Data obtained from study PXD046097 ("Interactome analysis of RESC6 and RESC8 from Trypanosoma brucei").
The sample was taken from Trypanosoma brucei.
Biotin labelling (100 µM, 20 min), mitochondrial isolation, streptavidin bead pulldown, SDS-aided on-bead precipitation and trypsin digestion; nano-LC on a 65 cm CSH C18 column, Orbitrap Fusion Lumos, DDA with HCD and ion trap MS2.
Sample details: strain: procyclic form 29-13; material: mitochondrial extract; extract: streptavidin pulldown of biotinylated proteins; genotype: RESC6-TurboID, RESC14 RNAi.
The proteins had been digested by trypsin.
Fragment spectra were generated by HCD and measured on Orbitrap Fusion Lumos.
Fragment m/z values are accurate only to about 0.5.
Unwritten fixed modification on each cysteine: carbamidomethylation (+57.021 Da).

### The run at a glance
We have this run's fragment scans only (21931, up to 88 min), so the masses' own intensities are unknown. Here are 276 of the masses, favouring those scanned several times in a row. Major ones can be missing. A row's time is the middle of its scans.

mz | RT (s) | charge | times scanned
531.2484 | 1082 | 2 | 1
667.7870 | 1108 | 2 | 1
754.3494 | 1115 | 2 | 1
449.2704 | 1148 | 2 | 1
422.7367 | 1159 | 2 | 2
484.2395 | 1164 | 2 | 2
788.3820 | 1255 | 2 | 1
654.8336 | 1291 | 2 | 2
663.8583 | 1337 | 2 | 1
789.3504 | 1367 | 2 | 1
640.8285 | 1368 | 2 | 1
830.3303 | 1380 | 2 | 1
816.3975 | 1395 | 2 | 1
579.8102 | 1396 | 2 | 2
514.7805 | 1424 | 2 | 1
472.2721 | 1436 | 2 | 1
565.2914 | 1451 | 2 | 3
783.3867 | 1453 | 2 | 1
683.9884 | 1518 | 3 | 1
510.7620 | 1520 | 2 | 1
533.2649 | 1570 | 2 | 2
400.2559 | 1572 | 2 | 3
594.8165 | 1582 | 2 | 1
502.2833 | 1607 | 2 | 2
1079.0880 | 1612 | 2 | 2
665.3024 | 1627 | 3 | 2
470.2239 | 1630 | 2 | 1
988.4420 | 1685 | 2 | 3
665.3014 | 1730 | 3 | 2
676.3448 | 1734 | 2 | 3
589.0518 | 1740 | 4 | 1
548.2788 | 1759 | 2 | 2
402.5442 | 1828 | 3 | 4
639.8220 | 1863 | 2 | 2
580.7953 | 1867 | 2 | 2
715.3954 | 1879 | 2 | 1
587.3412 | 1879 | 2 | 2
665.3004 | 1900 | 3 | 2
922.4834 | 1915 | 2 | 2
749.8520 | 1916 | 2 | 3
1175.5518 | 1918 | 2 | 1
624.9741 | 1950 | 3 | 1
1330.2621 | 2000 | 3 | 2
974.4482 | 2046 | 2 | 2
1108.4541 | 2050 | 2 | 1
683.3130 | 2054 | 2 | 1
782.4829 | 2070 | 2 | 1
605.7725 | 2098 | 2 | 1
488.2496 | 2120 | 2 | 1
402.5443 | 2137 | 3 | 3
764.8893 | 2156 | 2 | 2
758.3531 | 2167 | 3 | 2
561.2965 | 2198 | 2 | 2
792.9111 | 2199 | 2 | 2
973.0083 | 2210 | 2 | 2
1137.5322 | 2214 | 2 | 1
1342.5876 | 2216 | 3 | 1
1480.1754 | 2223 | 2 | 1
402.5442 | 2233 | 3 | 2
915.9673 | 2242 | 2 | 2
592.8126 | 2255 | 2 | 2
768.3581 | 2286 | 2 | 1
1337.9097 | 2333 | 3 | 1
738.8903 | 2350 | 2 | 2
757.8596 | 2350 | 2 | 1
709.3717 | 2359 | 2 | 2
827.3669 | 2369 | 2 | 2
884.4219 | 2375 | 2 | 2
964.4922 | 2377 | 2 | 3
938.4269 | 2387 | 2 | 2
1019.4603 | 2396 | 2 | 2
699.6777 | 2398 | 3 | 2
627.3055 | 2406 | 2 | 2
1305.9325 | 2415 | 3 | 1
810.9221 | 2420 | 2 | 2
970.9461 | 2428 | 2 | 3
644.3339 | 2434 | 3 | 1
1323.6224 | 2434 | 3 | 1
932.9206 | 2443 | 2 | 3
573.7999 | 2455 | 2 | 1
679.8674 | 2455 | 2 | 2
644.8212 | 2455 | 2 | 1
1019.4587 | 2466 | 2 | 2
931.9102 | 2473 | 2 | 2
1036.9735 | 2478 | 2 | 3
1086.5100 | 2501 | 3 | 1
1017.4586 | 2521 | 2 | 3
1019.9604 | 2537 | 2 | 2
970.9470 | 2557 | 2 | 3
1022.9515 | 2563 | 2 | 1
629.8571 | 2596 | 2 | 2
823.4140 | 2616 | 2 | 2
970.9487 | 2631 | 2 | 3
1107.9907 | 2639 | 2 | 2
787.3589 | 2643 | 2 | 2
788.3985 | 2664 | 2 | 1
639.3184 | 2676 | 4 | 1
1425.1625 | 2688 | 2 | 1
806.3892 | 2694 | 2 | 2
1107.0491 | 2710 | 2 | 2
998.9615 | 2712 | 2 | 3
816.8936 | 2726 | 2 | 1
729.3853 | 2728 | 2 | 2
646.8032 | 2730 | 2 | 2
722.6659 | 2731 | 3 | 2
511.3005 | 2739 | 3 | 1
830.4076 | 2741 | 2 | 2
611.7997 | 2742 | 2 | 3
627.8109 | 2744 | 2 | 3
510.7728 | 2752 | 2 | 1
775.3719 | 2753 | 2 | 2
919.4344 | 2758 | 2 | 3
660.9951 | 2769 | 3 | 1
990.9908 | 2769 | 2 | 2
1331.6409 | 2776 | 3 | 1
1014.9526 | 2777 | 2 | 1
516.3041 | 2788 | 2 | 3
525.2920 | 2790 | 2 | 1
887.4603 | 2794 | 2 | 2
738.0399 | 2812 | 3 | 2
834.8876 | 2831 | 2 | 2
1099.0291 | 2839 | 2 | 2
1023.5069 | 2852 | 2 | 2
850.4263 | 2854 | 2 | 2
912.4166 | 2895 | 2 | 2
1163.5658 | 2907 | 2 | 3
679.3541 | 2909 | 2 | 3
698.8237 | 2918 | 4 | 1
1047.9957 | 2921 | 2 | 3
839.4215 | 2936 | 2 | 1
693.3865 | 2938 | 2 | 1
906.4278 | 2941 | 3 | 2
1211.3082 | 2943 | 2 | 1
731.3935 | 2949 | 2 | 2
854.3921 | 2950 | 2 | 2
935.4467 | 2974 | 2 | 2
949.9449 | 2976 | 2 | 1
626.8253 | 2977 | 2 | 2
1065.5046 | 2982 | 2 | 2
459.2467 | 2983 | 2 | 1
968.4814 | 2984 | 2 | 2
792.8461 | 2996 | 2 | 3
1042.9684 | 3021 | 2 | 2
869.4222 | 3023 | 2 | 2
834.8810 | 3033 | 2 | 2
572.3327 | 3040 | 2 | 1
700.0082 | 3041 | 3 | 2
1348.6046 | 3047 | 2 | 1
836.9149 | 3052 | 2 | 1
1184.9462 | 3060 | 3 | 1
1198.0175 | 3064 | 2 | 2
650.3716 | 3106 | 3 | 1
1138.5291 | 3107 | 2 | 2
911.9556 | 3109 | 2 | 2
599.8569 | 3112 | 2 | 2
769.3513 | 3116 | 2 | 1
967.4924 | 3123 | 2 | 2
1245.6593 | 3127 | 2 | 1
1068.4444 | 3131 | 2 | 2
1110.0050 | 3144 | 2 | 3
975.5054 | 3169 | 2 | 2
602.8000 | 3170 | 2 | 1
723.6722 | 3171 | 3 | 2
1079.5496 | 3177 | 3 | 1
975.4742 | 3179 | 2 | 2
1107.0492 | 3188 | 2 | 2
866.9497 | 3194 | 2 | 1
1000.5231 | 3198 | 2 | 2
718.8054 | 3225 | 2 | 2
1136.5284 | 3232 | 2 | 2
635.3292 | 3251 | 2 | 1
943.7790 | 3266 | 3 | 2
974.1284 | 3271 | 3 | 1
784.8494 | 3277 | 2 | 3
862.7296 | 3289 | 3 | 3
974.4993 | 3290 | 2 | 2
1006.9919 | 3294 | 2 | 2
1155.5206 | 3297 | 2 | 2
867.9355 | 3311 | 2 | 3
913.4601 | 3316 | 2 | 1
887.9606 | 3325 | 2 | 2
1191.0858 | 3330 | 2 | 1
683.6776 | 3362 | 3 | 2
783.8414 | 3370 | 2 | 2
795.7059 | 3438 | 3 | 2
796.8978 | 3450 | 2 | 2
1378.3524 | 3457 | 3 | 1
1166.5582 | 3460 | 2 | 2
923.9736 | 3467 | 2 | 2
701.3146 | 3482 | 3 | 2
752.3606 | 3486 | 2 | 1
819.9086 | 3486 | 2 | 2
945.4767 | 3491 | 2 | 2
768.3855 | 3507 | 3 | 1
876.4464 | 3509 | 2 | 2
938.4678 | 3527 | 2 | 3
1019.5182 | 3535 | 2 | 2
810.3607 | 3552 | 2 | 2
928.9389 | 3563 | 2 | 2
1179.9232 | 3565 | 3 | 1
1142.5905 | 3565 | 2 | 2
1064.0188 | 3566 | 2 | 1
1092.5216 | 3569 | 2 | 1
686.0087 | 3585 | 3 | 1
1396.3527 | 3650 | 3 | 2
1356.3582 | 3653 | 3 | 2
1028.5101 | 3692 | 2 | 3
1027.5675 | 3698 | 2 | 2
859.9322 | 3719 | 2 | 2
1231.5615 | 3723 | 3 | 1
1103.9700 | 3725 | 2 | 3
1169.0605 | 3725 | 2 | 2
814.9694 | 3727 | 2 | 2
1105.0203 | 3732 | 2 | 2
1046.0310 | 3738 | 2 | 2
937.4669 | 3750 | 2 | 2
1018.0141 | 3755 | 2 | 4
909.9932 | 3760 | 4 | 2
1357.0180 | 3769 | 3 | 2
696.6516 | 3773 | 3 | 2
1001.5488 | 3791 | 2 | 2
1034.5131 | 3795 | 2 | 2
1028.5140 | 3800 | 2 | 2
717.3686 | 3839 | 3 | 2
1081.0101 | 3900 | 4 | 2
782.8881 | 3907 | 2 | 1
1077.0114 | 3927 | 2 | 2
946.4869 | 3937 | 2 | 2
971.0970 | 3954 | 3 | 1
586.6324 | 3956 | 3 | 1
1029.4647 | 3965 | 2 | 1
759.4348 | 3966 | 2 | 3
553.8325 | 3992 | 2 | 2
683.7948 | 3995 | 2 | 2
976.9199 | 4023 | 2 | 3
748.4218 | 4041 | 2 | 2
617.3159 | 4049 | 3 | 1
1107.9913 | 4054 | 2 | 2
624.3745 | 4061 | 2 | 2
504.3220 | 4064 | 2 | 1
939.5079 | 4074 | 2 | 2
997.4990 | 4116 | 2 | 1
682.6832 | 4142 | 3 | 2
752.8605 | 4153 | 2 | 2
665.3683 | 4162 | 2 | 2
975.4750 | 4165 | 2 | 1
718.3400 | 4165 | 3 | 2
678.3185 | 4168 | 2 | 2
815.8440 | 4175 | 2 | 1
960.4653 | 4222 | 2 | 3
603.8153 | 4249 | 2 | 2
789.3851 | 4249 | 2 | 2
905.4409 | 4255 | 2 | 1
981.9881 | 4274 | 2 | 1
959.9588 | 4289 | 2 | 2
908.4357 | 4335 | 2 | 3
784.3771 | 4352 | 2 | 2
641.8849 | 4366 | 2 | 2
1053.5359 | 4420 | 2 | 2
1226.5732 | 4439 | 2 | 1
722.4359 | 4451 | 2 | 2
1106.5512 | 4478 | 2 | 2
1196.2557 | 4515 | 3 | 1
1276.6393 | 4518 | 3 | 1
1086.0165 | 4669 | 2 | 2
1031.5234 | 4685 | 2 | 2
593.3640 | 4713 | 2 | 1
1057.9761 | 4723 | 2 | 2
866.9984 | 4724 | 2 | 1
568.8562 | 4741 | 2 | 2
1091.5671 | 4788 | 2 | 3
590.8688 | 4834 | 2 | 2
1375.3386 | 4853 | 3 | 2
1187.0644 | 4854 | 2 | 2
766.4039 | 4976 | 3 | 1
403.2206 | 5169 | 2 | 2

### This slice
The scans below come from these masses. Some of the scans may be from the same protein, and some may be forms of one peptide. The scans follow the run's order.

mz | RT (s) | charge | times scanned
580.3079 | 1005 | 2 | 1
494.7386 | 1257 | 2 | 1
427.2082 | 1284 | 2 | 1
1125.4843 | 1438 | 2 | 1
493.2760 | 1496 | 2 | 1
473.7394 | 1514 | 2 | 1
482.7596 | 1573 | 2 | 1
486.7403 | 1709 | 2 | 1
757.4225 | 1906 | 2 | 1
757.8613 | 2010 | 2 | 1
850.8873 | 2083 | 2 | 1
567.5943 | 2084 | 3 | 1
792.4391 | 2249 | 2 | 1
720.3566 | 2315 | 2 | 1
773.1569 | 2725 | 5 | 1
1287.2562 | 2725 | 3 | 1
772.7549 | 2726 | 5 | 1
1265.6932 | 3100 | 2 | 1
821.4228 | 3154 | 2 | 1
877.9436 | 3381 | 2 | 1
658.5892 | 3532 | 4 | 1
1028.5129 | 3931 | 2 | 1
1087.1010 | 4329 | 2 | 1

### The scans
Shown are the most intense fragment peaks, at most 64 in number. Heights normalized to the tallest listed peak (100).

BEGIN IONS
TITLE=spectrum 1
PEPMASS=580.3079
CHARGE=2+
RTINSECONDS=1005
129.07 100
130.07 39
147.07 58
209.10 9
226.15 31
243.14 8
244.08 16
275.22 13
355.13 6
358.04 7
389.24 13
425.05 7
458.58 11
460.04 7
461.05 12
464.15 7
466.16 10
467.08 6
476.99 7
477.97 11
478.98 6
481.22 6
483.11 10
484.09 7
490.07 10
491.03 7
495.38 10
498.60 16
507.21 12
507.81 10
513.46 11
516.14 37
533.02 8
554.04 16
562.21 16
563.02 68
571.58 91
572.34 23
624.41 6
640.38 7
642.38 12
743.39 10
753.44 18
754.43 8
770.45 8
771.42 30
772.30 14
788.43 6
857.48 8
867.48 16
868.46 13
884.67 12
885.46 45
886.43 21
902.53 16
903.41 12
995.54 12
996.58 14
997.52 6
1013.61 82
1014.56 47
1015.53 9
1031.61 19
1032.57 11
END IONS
Peak annotations: y1 = 147.07; y2 = 275.22; y3 = 389.24; y8^2 = 516.14; b2 = 244.08; b5 = 642.38; b6 = 771.42; b7 = 885.46; b8 = 1013.61; y1-H2O = 129.07; b2-H2O = 226.15; b4-H2O = 495.38; b5-H2O = 624.41; b6-H2O = 753.44; b7-H2O = 867.48; b8-H2O = 995.54; b8-NH3 = 996.58; a6 = 743.39; a7 = 857.48; parent-H2O^2 = 571.58; b6-H2O 13C = 754.43; b6 13C = 772.30; b7 13C = 886.43; b8-NH3 13C = 997.52; b8 13C = 1014.56
Candidate: ENLREENKK, 0.99
Source protein: Uncharacterized protein (Tb10.26.0630, Q389K6)

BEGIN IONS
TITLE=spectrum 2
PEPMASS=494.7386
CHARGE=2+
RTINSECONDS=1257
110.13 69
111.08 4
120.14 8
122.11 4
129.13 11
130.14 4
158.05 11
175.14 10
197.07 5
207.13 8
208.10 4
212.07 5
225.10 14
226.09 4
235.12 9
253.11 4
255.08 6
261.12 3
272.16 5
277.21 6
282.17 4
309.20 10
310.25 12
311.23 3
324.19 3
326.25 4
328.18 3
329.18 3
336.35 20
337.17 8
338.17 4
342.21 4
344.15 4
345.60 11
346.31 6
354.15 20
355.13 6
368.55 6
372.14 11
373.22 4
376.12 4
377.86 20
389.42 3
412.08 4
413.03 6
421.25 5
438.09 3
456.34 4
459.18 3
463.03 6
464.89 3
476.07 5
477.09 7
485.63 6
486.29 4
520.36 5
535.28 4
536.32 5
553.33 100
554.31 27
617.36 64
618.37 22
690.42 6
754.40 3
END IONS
Peak annotations: y1 = 175.14; y2 = 272.16; y4 = 520.36; y5 = 617.36; y5^2 = 309.20; y6 = 754.40; y6^2 = 377.86; b2 = 235.12; b3 = 372.14; y1-NH3 = 158.05; b3-H2O = 354.15; a2 = 207.13; a3 = 344.15; imm(H) = 110.13; b3-H2O 13C = 355.13; y5 13C = 618.37
Candidate: FSHPTM(ox)PR, 0.99
Source protein: Putative enoyl-CoA reductase (ENCR, Q57ZC7)

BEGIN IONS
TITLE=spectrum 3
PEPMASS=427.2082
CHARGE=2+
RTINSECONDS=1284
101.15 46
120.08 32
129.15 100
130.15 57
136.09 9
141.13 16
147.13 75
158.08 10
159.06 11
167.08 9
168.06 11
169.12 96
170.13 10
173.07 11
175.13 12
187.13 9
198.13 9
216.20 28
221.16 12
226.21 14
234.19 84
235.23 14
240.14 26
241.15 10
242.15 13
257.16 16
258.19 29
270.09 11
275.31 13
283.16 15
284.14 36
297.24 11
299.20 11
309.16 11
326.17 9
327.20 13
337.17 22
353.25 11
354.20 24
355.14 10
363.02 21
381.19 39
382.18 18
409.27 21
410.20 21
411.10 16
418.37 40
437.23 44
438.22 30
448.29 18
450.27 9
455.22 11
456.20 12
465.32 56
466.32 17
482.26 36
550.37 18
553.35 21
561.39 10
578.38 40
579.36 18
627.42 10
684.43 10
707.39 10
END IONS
Peak annotations: y1 = 147.13; y2 = 234.19; y3 = 381.19; y4 = 482.26; y5 = 553.35; y1-H2O = 129.15; y2-H2O = 216.20; b2-H2O = 168.06; b2-NH3 = 169.12; b3-H2O = 283.16; b3-NH3 = 284.14; b4-H2O = 354.20; b5-H2O = 455.22; b5-NH3 = 456.20; a1 = 101.15; a2 = 158.08; b7 or y7-H2O = 707.39; parent-H2O^2 = 418.37; imm(F) = 120.08
Candidate: QGDATFSK, 0.99
Source protein: Uncharacterized protein (Tb10.26.0630, Q389K6)

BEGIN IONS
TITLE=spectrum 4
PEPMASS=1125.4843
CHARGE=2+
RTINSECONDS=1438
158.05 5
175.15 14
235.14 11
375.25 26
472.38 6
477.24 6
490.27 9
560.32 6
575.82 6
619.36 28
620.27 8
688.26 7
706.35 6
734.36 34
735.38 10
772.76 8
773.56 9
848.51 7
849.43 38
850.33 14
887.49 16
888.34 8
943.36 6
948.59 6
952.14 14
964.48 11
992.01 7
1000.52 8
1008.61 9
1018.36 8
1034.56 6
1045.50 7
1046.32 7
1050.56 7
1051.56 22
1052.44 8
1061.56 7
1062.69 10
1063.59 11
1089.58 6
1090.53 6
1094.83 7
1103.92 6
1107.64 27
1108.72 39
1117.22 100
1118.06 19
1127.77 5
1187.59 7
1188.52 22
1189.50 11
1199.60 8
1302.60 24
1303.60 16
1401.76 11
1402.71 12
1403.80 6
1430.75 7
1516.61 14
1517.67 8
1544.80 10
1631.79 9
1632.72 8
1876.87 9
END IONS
Peak annotations: y1 = 175.15; y3 = 375.25; y4 = 490.27; y5 = 619.36; y6 = 734.36; y7 = 849.43; y8 = 964.48; y9 = 1051.56; y10 = 1188.52; y11 = 1302.60; y12 = 1430.75; y13 = 1544.80; y13^2 = 772.76; y15^2 = 887.49; y16^2 = 952.14; y17^2 = 1008.61; b2 = 235.14; b4 = 477.24; b6 = 706.35; b8 = 948.59; b9 = 1062.69; b10 = 1199.60; b12 = 1401.76; b13 = 1516.61; b14 = 1631.79; y1-NH3 = 158.05; y4-H2O = 472.38; b6-H2O = 688.26; b9-NH3 = 1045.50; y5 13C = 620.27; y6 13C = 735.38; y7 13C = 850.33; y9 13C = 1052.44; y10 13C = 1189.50; y11 13C = 1303.60; b12 13C = 1402.71; b13 13C = 1517.67; b14 13C = 1632.72
Candidate: YAIENDNKNHSDN(deam)DEDVTR, 0.98
Source protein: Uncharacterized protein (Tb10.26.0630, Q389K6)

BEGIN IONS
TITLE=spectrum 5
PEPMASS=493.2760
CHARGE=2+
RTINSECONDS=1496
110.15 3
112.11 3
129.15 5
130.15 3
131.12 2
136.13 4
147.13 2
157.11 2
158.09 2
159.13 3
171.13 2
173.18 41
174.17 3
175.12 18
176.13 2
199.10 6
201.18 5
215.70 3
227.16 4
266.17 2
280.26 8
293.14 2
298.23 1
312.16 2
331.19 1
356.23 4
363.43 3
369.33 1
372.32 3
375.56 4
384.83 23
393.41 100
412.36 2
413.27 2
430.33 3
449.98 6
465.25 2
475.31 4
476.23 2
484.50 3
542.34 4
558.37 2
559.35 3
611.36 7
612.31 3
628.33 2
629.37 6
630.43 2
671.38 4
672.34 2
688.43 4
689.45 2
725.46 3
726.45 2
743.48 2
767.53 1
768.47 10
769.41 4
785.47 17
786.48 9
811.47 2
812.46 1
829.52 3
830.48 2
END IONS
Peak annotations: y1 = 175.12; y3 = 430.33; y4 = 559.35; y5 = 688.43; y6 = 785.47; y6^2 = 393.41; b2 = 201.18; b7 = 811.47; y1-NH3 = 158.09; y4-NH3 = 542.34; y5-NH3 = 671.38; y6-NH3 = 768.47; a2 = 173.18; y5-NH3 13C = 672.34; y5 13C = 689.45; y6-NH3 13C = 769.41; y6 13C = 786.48
Candidate: SLPEEVRR, 0.98
Source protein: RNA-editing complex protein MP81 (25N14.30, Q586L9)

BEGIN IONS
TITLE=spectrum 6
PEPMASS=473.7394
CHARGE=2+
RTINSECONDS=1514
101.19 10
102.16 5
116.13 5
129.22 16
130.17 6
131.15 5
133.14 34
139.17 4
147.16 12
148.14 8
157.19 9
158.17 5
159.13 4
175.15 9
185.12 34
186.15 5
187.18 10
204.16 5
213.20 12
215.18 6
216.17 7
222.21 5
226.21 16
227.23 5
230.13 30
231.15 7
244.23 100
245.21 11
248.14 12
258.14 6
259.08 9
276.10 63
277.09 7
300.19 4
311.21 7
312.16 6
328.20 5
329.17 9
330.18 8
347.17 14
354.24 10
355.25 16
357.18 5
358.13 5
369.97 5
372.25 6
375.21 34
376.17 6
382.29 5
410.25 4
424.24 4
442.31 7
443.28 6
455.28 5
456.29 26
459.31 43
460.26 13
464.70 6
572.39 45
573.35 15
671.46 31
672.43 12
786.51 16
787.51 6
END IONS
Peak annotations: y1 = 147.16; y2 = 244.23; y3 = 372.25; y4 = 459.31; y4^2 = 230.13; y5 = 572.39; y6 = 671.46; y7 = 786.51; b2 = 276.10; b3 = 375.21; y1-H2O = 129.22; y2-H2O = 226.21; y3-H2O = 354.24; y3-NH3 = 355.25; y4-NH3 = 442.31; b2-H2O = 258.14; b2-NH3 = 259.08; b3-H2O = 357.18; a1 = 133.14; a2 = 248.14; a3 = 347.17; b3 13C = 376.17; y4 13C = 460.26; y5 13C = 573.35; y6 13C = 672.43; y7 13C = 787.51
Candidate: CDVISQPK, 0.99
Source protein: Uncharacterized protein (Tb10.26.0630, Q389K6)

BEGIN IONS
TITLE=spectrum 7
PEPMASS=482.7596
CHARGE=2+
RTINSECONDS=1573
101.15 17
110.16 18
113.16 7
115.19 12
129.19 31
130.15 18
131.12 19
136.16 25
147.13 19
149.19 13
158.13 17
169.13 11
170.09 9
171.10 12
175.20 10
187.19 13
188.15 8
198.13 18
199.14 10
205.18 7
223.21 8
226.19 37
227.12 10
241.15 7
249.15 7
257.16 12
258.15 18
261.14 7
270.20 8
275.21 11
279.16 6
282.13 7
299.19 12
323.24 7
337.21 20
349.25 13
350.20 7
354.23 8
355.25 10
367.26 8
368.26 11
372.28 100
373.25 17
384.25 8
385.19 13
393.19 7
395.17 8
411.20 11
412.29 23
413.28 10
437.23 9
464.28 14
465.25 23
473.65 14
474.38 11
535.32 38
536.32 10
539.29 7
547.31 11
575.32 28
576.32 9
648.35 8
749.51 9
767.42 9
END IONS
Peak annotations: y1 = 147.13; y2 = 275.21; y3 = 372.28; y4 = 535.32; y5 = 648.35; y6 = 749.51; y1-H2O = 129.19; y2-H2O = 257.16; y2-NH3 = 258.15; y3-H2O = 354.23; y3-NH3 = 355.25; b2-H2O = 198.13; b3-H2O = 299.19; b4-H2O = 412.29; b5-H2O = 575.32; a1 = 101.15; parent-H2O^2 = 473.65; imm(Y) = 136.16; y3 13C = 373.25; y4 13C = 536.32
Candidate: QSTLYPQK, 0.99
Source protein: RNA-editing complex protein MP81 (25N14.30, Q586L9)

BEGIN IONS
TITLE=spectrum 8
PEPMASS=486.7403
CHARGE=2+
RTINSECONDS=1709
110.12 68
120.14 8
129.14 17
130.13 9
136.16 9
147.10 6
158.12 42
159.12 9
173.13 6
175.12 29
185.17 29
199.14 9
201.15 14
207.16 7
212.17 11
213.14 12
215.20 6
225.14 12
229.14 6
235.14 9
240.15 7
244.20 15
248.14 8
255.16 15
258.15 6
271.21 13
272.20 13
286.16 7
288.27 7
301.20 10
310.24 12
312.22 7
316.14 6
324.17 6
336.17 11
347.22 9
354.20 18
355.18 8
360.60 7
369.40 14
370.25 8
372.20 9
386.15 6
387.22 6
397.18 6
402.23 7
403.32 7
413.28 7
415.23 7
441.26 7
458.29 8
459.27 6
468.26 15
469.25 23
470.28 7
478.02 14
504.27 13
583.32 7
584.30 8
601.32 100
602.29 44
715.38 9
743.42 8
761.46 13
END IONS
Against scan 2, the neutral mass is about 16.00 Da lighter. Recurring here: that scan's b2, b3, y1 and y2. Shifted by that mass, divided by the ion's charge: that scan's y4 to 504.27, y5 to 601.32, y5^2 to 301.20.
Peak annotations: y1 = 175.12; y2 = 272.20; y4 = 504.27; y5 = 601.32; y5^2 = 301.20; y7^2 = 413.28; b2 = 235.14; b3 = 372.20; b4 = 469.25; y1-NH3 = 158.12; y2-NH3 = 255.16; y3-NH3 = 386.15; y5-H2O = 583.32; y5-NH3 = 584.30; b3-H2O = 354.20; a2 = 207.16; a4 = 441.26; parent-H2O^2 = 478.02; imm(H) = 110.12; b4 13C = 470.28; y5 13C = 602.29
Candidate: FSHPTMPR, 0.99
Source protein: Putative enoyl-CoA reductase (ENCR, Q57ZC7)

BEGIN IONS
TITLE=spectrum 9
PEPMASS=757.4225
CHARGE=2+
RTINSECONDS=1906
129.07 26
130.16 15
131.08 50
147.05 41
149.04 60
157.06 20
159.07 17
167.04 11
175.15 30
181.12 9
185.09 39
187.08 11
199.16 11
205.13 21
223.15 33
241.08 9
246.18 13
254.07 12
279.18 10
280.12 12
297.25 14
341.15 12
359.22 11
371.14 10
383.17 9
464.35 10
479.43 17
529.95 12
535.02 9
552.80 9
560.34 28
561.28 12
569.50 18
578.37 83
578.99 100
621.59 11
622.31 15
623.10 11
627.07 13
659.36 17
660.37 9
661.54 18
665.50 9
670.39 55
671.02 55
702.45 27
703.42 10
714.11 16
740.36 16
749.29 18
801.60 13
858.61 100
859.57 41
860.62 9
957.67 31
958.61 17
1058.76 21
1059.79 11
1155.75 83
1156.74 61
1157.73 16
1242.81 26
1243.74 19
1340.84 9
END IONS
Peak annotations: y6 = 702.45; y7 = 801.60; y8 = 858.61; y9 = 957.67; y9^2 = 479.43; y10 = 1058.76; y10^2 = 529.95; y11 = 1155.75; y11^2 = 578.37; y12 = 1242.81; y14^2 = 714.11; b4 = 359.22; b2-H2O = 157.06; b4-H2O = 341.15; a2 = 147.05; b2 or y1 = 175.15; y13^2 or b14^2 = 670.39; y6 13C = 703.42; y8 13C = 859.57; y9 13C = 958.61; y10 13C = 1059.79; y11 13C = 1156.74; y12 13C = 1243.74
Candidate: SSPSPTVGVNSVVKR, 0.99
Source protein: Uncharacterized protein (Tb10.26.0630, Q389K6)

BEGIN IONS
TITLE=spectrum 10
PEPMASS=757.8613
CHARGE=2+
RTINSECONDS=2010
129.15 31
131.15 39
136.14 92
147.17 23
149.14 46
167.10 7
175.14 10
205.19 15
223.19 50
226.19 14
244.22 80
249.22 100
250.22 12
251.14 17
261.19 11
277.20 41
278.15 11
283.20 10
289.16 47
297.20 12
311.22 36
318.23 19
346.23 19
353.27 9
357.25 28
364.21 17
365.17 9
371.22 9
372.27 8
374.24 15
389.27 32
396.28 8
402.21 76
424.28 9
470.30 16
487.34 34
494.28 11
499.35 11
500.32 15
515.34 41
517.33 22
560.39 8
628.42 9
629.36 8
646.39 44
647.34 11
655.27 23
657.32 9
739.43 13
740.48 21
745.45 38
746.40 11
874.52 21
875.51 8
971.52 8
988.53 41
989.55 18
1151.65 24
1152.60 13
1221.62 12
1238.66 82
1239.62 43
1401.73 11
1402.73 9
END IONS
Peak annotations: y1 = 147.17; y2 = 261.19; y3 = 318.23; y4 = 389.27; y5 = 517.33; y6 = 646.39; y7 = 745.45; y8 = 874.52; y9 = 988.53; y10 = 1151.65; y11 = 1238.66; y12 = 1401.73; b2 = 277.20; b3 = 364.21; y1-H2O = 129.15; y2-NH3 = 244.22; y4-H2O = 371.22; y5-NH3 = 500.32; y6-H2O = 628.42; y9-NH3 = 971.52; y11-NH3 = 1221.62; b3-H2O = 346.23; a2 = 249.22; a4 or y5-H2O = 499.35; imm(Y) = 136.14; y6 13C = 647.34; y7 13C = 746.40; y8 13C = 875.51; y9 13C = 989.55; y10 13C = 1152.60; y11 13C = 1239.62; y12 13C = 1402.73
Candidate: IYSYNEVEQAGNK, 0.99
Source protein: Uncharacterized protein (Tb10.26.0630, Q389K6)

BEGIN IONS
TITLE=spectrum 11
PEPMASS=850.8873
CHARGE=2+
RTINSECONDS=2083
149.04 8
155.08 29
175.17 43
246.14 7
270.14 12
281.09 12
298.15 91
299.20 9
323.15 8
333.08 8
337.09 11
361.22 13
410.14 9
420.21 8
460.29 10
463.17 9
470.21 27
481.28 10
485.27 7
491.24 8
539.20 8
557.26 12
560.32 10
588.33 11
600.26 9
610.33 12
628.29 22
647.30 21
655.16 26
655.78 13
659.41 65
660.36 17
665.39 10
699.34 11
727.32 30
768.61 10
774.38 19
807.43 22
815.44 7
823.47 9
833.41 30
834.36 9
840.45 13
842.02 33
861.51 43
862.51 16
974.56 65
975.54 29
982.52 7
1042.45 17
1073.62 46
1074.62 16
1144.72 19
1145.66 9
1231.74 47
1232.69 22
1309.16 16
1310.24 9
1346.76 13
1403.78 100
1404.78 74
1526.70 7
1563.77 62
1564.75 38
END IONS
Peak annotations: y1 = 175.17; y3 = 361.22; y4 = 460.29; y6 = 588.33; y7 = 659.41; y8 = 774.38; y9 = 861.51; y10 = 974.56; y11 = 1073.62; y12 = 1144.72; y13 = 1231.74; y14 = 1346.76; y15 = 1403.78; y16 = 1563.77; b2 = 298.15; b4 = 470.21; b5 = 557.26; b6 = 628.29; b7 = 727.32; b8 = 840.45; b10 = 1042.45; b16 = 1526.70; b2-NH3 = 281.09; b3-H2O = 337.09; b5-H2O = 539.20; b6-H2O = 610.33; a2 = 270.14; a6 = 600.26; a7 = 699.34; parent-H2O^2 = 842.02; y7 13C = 660.36; y9 13C = 862.51; y10 13C = 975.54; y11 13C = 1074.62; y12 13C = 1145.66; y13 13C = 1232.69; y15 13C = 1404.78; y16 13C = 1564.75
Candidate: HCGDSAVLSDAGAVADR, 0.99
Source protein: Uncharacterized protein (Tb10.26.0630, Q389K6)

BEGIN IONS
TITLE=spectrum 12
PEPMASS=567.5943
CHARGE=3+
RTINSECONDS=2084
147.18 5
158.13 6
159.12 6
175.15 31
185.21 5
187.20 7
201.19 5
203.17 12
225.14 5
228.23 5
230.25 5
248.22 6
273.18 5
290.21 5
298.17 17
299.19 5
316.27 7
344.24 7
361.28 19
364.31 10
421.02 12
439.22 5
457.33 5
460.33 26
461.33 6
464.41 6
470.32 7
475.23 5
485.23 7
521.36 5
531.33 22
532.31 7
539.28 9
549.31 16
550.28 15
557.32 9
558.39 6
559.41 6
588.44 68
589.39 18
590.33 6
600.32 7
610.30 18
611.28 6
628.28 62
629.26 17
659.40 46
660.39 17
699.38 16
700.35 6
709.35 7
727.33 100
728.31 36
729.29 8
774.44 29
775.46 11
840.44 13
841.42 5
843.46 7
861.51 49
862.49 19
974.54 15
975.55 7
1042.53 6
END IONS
Same neutral mass as scan 11, at another charge and at about the same time. Shared peaks include that scan's y1, y3, y4, y6, y7, y8, y9 and y10.
Peak annotations: y1 = 175.15; y2 = 290.21; y3 = 361.28; y4 = 460.33; y5 = 531.33; y6 = 588.44; y7 = 659.40; y8 = 774.44; y9 = 861.51; y10 = 974.54; b2 = 298.17; b4 = 470.32; b6 = 628.28; b7 = 727.33; b7^2 = 364.31; b8 = 840.44; b8^2 = 421.02; b9^2 = 464.41; b10 = 1042.53; y1-NH3 = 158.13; y2-NH3 = 273.18; y3-NH3 = 344.24; y9-H2O = 843.46; b5-H2O = 539.28; b6-H2O = 610.30; b7-H2O = 709.35; a6 = 600.32; a7 = 699.38; b5 or b11^2 = 557.32; y4 13C = 461.33; y5 13C = 532.31; y6 13C = 589.39; b6-H2O 13C = 611.28; b6 13C = 629.26; y7 13C = 660.39; b7 13C = 728.31; y8 13C = 775.46; b8 13C = 841.42; y9 13C = 862.49; y10 13C = 975.55
Candidate: HCGDSAVLSDAGAVADR, 0.99
Source protein: Uncharacterized protein (Tb10.26.0630, Q389K6)

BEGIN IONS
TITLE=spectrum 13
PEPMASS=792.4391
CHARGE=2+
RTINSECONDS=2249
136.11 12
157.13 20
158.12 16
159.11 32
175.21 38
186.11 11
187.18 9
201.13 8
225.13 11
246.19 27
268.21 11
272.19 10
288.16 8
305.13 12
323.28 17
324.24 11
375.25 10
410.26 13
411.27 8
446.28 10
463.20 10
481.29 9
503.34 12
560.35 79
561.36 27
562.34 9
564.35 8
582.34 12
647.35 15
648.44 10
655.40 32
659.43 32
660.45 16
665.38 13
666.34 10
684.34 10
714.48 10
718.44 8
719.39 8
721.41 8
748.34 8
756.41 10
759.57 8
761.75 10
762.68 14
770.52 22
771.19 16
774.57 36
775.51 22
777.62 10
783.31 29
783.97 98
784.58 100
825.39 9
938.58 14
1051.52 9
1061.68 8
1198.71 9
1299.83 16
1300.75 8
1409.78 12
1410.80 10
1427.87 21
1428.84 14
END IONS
Peak annotations: y1 = 175.21; y7 = 825.39; y8 = 938.58; y9 = 1051.52; y10 = 1198.71; y11 = 1299.83; y12 = 1427.87; y12^2 = 714.48; b6 = 759.57; b9 = 1061.68; b12 = 1409.78; y1-H2O = 157.13; y2-NH3 = 272.19; b2-NH3 = 268.21; y11 13C = 1300.75; b12 13C = 1410.80; y12 13C = 1428.84
Candidate: RKTFILTSNFSNR, 0.99
Source protein: Uncharacterized protein (Tb10.26.0630, Q389K6)

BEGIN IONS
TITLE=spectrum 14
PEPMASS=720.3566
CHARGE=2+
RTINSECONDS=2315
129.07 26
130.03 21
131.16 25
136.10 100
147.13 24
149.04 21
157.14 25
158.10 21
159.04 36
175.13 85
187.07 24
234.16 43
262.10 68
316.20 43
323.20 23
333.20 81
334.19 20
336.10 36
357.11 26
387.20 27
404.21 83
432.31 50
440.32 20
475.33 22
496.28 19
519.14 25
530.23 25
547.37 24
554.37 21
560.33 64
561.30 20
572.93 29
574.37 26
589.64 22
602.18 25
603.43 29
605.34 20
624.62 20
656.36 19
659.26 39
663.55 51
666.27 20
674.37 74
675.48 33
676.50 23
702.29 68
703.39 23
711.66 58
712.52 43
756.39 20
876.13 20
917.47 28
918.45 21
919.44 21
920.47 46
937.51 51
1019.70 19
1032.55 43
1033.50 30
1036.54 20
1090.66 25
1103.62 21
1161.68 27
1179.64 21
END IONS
Peak annotations: y1 = 175.13; y3 = 432.31; y4 = 547.37; y8 = 937.51; y9 = 1036.54; y10^2 = 554.37; y12^2 = 663.55; b2 = 262.10; b3 = 333.20; b4 = 404.21; b6 = 560.33; y1-H2O = 157.14; y8-H2O = 919.44; b3-NH3 = 316.20; b4-NH3 = 387.20; a2 = 234.16; a5 = 475.33; parent-H2O^2 = 711.66; b6 13C = 561.30
Candidate: NFAAVGGFEDTRR, 0.99
Source protein: DNA-directed DNA polymerase (Tb07.5F10.670, Q57UM9)

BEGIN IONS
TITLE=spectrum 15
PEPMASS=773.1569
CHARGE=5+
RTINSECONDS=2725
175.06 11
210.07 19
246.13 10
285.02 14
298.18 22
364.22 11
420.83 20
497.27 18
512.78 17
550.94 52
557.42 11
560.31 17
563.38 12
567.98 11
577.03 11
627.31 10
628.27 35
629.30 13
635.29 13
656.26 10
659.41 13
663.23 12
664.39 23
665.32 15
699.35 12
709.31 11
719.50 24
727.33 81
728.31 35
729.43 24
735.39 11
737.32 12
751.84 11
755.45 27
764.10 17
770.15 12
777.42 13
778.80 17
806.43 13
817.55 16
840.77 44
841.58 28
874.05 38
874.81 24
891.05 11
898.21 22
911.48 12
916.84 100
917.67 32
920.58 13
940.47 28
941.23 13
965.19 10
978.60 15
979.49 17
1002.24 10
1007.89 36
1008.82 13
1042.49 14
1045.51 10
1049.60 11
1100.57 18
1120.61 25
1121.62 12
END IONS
Peak annotations: y1 = 175.06; y4 = 563.38; y5 = 664.39; y6 = 777.42; y9^2 = 567.98; y12^2 = 719.50; y13^2 = 770.15; y16^2 = 891.05; y23^3 = 840.77; y24^3 = 874.05; y26^3 = 916.84; y29^3 = 1007.89; b2 = 298.18; b6 = 628.27; b7 = 727.33; b7^2 = 364.22; b8^2 = 420.83; b10 = 1042.49; b16^2 = 764.10; b7-H2O = 709.31; a7 = 699.35; b6 13C = 629.30; b7 13C = 728.31
Candidate: HCGDSAVLSDAGAVADRGPGWGNATSSENDKITEMQR at M+2, 0.95
Source protein: Uncharacterized protein (Tb10.26.0630, Q389K6)

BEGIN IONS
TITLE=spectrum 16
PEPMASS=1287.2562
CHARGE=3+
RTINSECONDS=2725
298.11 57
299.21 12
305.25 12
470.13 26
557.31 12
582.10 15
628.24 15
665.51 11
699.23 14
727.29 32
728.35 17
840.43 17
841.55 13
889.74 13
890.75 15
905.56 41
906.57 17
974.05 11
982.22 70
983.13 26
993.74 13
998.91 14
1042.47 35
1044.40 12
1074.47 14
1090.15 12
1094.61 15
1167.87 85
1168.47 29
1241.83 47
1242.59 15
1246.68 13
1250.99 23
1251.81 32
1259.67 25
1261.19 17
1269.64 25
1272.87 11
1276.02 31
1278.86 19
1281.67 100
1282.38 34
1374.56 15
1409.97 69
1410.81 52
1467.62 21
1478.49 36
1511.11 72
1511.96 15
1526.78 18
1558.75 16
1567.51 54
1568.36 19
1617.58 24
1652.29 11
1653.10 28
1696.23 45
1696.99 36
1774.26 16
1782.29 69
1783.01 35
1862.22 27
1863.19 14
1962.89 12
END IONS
Compared with scan 12, the neutral mass is about 2158.99 Da heavier. Recurring here: scan 12's b2, b4, b6, b7, b8 and b10.
Peak annotations: y7 = 905.56; y21^2 = 1167.87; y26^2 = 1374.56; y27^2 = 1409.97; y28^2 = 1467.62; y29^2 = 1511.11; y30^2 = 1567.51; y32^2 = 1652.29; y33^2 = 1696.23; y35^2 = 1782.29; y36^2 = 1862.22; y36^3 = 1241.83; b2 = 298.11; b4 = 470.13; b6 = 628.24; b7 = 727.29; b8 = 840.43; b10 = 1042.47; b16 = 1526.78; b30^2 = 1478.49; b11^2 or b5 = 557.31; b26-H2O^2 or y10-NH3 = 1246.68; parent-H2O^3 = 1281.67; b7 13C = 728.35; y7 13C = 906.57
Candidate: HCGDSAVLSDAGAVADRGPGWGNATSSENDKITEMQR, 0.90
Source protein: Uncharacterized protein (Tb10.26.0630, Q389K6)

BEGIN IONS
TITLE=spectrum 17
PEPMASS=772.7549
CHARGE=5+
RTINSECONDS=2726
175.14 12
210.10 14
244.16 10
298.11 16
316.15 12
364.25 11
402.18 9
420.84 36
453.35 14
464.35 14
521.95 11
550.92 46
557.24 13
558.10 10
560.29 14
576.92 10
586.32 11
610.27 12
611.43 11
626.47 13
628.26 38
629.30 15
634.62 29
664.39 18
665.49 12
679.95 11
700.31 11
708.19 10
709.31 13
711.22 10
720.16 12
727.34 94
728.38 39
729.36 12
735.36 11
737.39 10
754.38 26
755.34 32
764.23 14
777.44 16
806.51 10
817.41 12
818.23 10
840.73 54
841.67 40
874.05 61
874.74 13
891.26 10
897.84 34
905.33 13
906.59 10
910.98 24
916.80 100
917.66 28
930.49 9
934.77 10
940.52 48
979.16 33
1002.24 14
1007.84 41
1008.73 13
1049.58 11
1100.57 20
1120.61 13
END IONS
The same neutral mass as scan 16, in a different charge state and at about the same time. Shared peaks include that scan's b2, b6 and b7.
Peak annotations: y1 = 175.14; y5 = 664.39; y6 = 777.44; y7^2 = 453.35; y22^3 = 817.41; y23^3 = 840.73; y24^3 = 874.05; y25^3 = 897.84; y26^3 = 916.80; y27^3 = 940.52; y29^3 = 1007.84; b2 = 298.11; b5 = 557.24; b6 = 628.26; b7 = 727.34; b7^2 = 364.25; b8^2 = 420.84; b9^2 = 464.35; b10^2 = 521.95; b6-H2O = 610.27; b7-H2O = 709.31; b6 13C = 629.30; b7 13C = 728.38
Candidate: HCGDSAVLSDAGAVADRGPGWGNATSSENDKITEMQR, 0.99
Source protein: Uncharacterized protein (Tb10.26.0630, Q389K6)

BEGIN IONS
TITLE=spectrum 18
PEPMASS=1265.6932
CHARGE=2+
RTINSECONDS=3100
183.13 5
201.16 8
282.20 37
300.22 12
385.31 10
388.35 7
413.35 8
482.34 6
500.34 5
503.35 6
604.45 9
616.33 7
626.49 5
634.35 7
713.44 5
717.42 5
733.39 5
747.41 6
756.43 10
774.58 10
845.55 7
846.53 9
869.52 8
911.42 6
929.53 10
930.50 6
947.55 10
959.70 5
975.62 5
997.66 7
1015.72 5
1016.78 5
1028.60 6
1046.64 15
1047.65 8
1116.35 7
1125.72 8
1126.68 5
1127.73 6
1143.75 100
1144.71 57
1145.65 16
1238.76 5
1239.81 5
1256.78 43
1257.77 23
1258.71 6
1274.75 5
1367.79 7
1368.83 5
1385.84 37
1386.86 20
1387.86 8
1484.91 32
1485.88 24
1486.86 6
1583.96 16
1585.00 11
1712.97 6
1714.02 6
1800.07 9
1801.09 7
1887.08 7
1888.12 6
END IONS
Peak annotations: y3 = 388.35; y4 = 503.35; y5 = 604.45; y6 = 717.42; y7 = 774.58; y8 = 845.55; y9 = 959.70; y11 = 1143.75; y13 = 1385.84; y14 = 1484.91; y15 = 1583.96; y16 = 1712.97; y17 = 1800.07; y18 = 1887.08; y22^2 = 1116.35; b2 = 201.16; b3 = 300.22; b4 = 413.35; b5 = 500.34; b10 = 947.55; b13 = 1274.75; y11-H2O = 1125.72; y12-H2O = 1238.76; y12-NH3 = 1239.81; y13-H2O = 1367.79; b2-H2O = 183.13; b3-H2O = 282.20; b5-H2O = 482.34; b7-H2O = 626.49; b8-H2O = 713.44; b10-H2O = 929.53; b12-H2O = 1127.73; a4 = 385.31; a7 = 616.33; b11 or y10 = 1046.64; y11 13C = 1144.71; y13 13C = 1386.86; y14 13C = 1485.88; y15 13C = 1585.00; y16 13C = 1714.02; y17 13C = 1801.09; y18 13C = 1888.12
Candidate: VTVISGSSSEVVELPSNAGLTDLKK, 0.99
Source protein: Putative enoyl-CoA reductase (ENCR, Q57ZC7)

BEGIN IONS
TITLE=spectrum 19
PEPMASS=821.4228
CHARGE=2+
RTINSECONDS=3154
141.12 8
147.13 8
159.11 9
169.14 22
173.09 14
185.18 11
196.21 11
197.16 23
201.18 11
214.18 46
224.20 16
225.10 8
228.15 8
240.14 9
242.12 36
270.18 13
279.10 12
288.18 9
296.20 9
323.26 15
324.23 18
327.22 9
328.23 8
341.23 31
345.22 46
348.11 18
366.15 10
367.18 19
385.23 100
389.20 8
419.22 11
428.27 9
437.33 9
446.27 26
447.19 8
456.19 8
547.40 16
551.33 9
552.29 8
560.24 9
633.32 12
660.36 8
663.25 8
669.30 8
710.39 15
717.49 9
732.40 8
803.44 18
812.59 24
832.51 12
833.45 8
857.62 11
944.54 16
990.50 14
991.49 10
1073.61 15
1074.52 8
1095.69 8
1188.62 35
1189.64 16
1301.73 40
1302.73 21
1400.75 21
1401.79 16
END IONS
Peak annotations: y1 = 147.13; y3 = 345.22; y4 = 446.27; y5 = 547.40; y6 = 710.39; y7 = 857.62; y8 = 944.54; y9 = 1073.61; y10 = 1188.62; y11 = 1301.73; y12 = 1400.75; b2 = 242.12; b3 = 341.23; b9 = 1095.69; y3-H2O = 327.22; y4-H2O = 428.27; b2-H2O = 224.20; b3-H2O = 323.26; b3-NH3 = 324.23; b4-NH3 = 437.33; b5-H2O = 551.33; a2 = 214.18; parent-H2O^2 = 812.59; y4 13C = 447.19; y9 13C = 1074.52; y10 13C = 1189.64; y11 13C = 1302.73; y12 13C = 1401.79
Candidate: QLVLDESFYTTPTK, 0.99
Source protein: RNA-editing complex protein MP81 (25N14.30, Q586L9)

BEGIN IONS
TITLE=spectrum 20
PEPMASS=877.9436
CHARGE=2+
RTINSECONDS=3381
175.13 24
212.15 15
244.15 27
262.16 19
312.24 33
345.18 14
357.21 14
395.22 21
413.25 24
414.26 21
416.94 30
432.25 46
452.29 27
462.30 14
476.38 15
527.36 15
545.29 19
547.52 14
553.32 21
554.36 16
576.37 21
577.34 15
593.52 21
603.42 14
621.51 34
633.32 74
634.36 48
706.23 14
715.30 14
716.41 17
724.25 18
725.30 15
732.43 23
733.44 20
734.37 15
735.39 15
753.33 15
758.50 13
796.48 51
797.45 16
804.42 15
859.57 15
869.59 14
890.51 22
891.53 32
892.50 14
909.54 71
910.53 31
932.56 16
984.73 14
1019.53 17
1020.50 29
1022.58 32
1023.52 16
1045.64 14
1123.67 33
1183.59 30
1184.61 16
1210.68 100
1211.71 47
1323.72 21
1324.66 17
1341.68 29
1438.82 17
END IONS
Peak annotations: y1 = 175.13; y5 = 576.37; y6 = 633.32; y7 = 796.48; y8 = 909.54; y9 = 1022.58; y10 = 1123.67; y11 = 1210.68; y12 = 1323.72; y13 = 1438.82; b4 = 432.25; b5 = 545.29; b7 = 733.44; b5-H2O = 527.36; b7-H2O = 715.30; b7-NH3 = 716.41; y7 13C = 797.45; y8 13C = 910.53; y9 13C = 1023.52; y11 13C = 1211.71; y12 13C = 1324.66
Candidate: STQDISTIIYGGALCR, 0.99
Source protein: DNA-directed DNA polymerase (Tb07.5F10.670, Q57UM9)

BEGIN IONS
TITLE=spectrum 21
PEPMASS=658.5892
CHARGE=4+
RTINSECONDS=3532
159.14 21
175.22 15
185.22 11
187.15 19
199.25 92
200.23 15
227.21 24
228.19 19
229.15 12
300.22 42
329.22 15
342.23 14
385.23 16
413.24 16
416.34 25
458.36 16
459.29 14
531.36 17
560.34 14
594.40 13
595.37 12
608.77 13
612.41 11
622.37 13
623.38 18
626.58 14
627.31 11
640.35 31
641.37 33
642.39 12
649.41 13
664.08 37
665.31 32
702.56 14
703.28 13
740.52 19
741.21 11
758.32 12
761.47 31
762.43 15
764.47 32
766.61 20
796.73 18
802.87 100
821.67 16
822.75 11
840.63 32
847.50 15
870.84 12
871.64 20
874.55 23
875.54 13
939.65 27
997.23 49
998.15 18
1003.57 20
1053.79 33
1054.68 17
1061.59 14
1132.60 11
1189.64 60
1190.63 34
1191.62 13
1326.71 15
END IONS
Peak annotations: y1 = 175.22; y3 = 416.34; y4 = 531.36; y6 = 761.47; y7 = 874.55; y8 = 1003.57; y9 = 1132.60; y10 = 1189.64; y11 = 1326.71; y11^2 = 664.08; y14^2 = 821.67; y16^2 = 939.65; y17^2 = 997.23; y18^2 = 1053.79; y19^3 = 740.52; y20^3 = 764.47; y21^3 = 802.87; b2 = 227.21; b3 = 342.23; b4 = 413.24; b10^2 = 560.34; a2 = 199.25; y6 13C = 762.43; y7 13C = 875.54; y10 13C = 1190.63
Candidate: LLDALLDHVESVHGEELTEDQLR, 0.99
Source protein: RNA-editing complex protein MP81 (25N14.30, Q586L9)

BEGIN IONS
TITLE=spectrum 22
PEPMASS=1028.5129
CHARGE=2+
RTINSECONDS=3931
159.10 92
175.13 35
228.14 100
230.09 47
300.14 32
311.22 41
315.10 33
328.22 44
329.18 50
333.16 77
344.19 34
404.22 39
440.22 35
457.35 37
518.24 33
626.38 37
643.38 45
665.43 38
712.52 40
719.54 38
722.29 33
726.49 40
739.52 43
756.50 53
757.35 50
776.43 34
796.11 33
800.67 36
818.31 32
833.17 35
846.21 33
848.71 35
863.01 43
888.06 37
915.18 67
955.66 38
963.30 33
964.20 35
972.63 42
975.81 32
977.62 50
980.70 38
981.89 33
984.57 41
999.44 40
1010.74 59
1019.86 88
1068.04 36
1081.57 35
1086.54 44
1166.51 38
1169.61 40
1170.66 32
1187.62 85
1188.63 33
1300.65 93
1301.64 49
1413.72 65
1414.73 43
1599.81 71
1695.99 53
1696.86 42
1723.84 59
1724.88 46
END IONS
Peak annotations: nothing assigned
Candidate: no peptide assigned

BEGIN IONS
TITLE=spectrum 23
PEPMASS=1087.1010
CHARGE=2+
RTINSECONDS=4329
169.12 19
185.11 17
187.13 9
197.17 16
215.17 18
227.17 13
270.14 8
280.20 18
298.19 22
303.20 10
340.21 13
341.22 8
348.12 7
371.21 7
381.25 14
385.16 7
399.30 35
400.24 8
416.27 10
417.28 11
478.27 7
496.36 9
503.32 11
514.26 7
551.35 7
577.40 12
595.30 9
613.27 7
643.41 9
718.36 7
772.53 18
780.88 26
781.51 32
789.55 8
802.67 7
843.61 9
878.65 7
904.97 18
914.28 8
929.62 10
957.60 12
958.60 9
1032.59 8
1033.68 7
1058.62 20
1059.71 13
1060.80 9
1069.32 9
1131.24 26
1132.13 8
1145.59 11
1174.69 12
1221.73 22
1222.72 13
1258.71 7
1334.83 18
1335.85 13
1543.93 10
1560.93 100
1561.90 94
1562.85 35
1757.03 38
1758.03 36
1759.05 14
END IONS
Peak annotations: y3 = 303.20; y4 = 416.27; y6 = 643.41; y7 = 772.53; y8 = 843.61; y9 = 957.60; y10 = 1058.62; y11 = 1221.73; y12 = 1334.83; y14 = 1560.93; y16 = 1757.03; y17^2 = 929.62; b2 = 215.17; b4 = 417.28; b5 = 514.26; b6 = 613.27; y14-NH3 = 1543.93; b2-H2O = 197.17; b3-H2O = 298.19; b4-H2O = 399.30; b5-H2O = 496.36; b6-H2O = 595.30; a2 = 187.13; y9 13C = 958.60; y10 13C = 1059.71; y11 13C = 1222.72; y12 13C = 1335.85; y14 13C = 1561.90
Candidate: LTTTPVPELYTNAENLLGVK, 0.90
Source protein: DNA-directed DNA polymerase (Tb07.5F10.670, Q57UM9)

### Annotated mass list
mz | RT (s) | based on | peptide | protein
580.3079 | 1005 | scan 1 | ENLREENKK | Uncharacterized protein (Q389K6)
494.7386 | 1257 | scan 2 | FSHPTM(ox)PR | ENCR
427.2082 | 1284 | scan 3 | QGDATFSK | Uncharacterized protein (Q389K6)
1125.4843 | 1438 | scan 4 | YAIENDNKNHSDN(deam)DEDVTR | Uncharacterized protein (Q389K6)
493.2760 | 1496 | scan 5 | SLPEEVRR | 25N14.30
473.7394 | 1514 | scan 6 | CDVISQPK | Uncharacterized protein (Q389K6)
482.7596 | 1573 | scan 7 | QSTLYPQK | 25N14.30
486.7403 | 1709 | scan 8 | FSHPTMPR | ENCR
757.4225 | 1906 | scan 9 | SSPSPTVGVNSVVKR | Uncharacterized protein (Q389K6)
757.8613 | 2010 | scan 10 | IYSYNEVEQAGNK | Uncharacterized protein (Q389K6)
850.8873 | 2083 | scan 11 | HCGDSAVLSDAGAVADR | Uncharacterized protein (Q389K6)
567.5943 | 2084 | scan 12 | HCGDSAVLSDAGAVADR | Uncharacterized protein (Q389K6)
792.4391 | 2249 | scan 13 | RKTFILTSNFSNR | Uncharacterized protein (Q389K6)
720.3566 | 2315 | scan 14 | NFAAVGGFEDTRR | Tb07.5F10.670
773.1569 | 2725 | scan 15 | HCGDSAVLSDAGAVADRGPGWGNATSSENDKITEMQR at M+2 | Uncharacterized protein (Q389K6)
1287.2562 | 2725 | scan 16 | HCGDSAVLSDAGAVADRGPGWGNATSSENDKITEMQR | Uncharacterized protein (Q389K6)
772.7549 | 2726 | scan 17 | HCGDSAVLSDAGAVADRGPGWGNATSSENDKITEMQR | Uncharacterized protein (Q389K6)
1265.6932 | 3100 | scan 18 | VTVISGSSSEVVELPSNAGLTDLKK | ENCR
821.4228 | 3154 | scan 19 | QLVLDESFYTTPTK | 25N14.30
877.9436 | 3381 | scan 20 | STQDISTIIYGGALCR | Tb07.5F10.670
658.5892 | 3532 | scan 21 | LLDALLDHVESVHGEELTEDQLR | 25N14.30
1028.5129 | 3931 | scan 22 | not assigned | -
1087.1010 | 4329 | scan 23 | LTTTPVPELYTNAENLLGVK | Tb07.5F10.670

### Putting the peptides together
- Scans 1, 3, 4, 6, 9, 10, 11, 12, 13, 15, 16 and 17: 9 peptides of Uncharacterized protein (Tb10.26.0630, Q389K6). These scans cover residues 112-120, 132-184, 189-211 and 223-259 of its 1386 residues.
- Scans 2, 8 and 18: 2 peptides of Putative enoyl-CoA reductase (ENCR, Q57ZC7). These scans cover residues 3-27 and 148-155 of its 298 residues.
- Scans 5, 7, 19 and 21: 4 peptides of RNA-editing complex protein MP81 (25N14.30, Q586L9). These scans cover residues 146-159, 530-552, 560-567 and 600-607 of its 762 residues.
- Scans 14, 20 and 23: 3 peptides of DNA-directed DNA polymerase (Tb07.5F10.670, Q57UM9). These scans cover residues 910-925, 952-971 and 1191-1203 of its 1649 residues.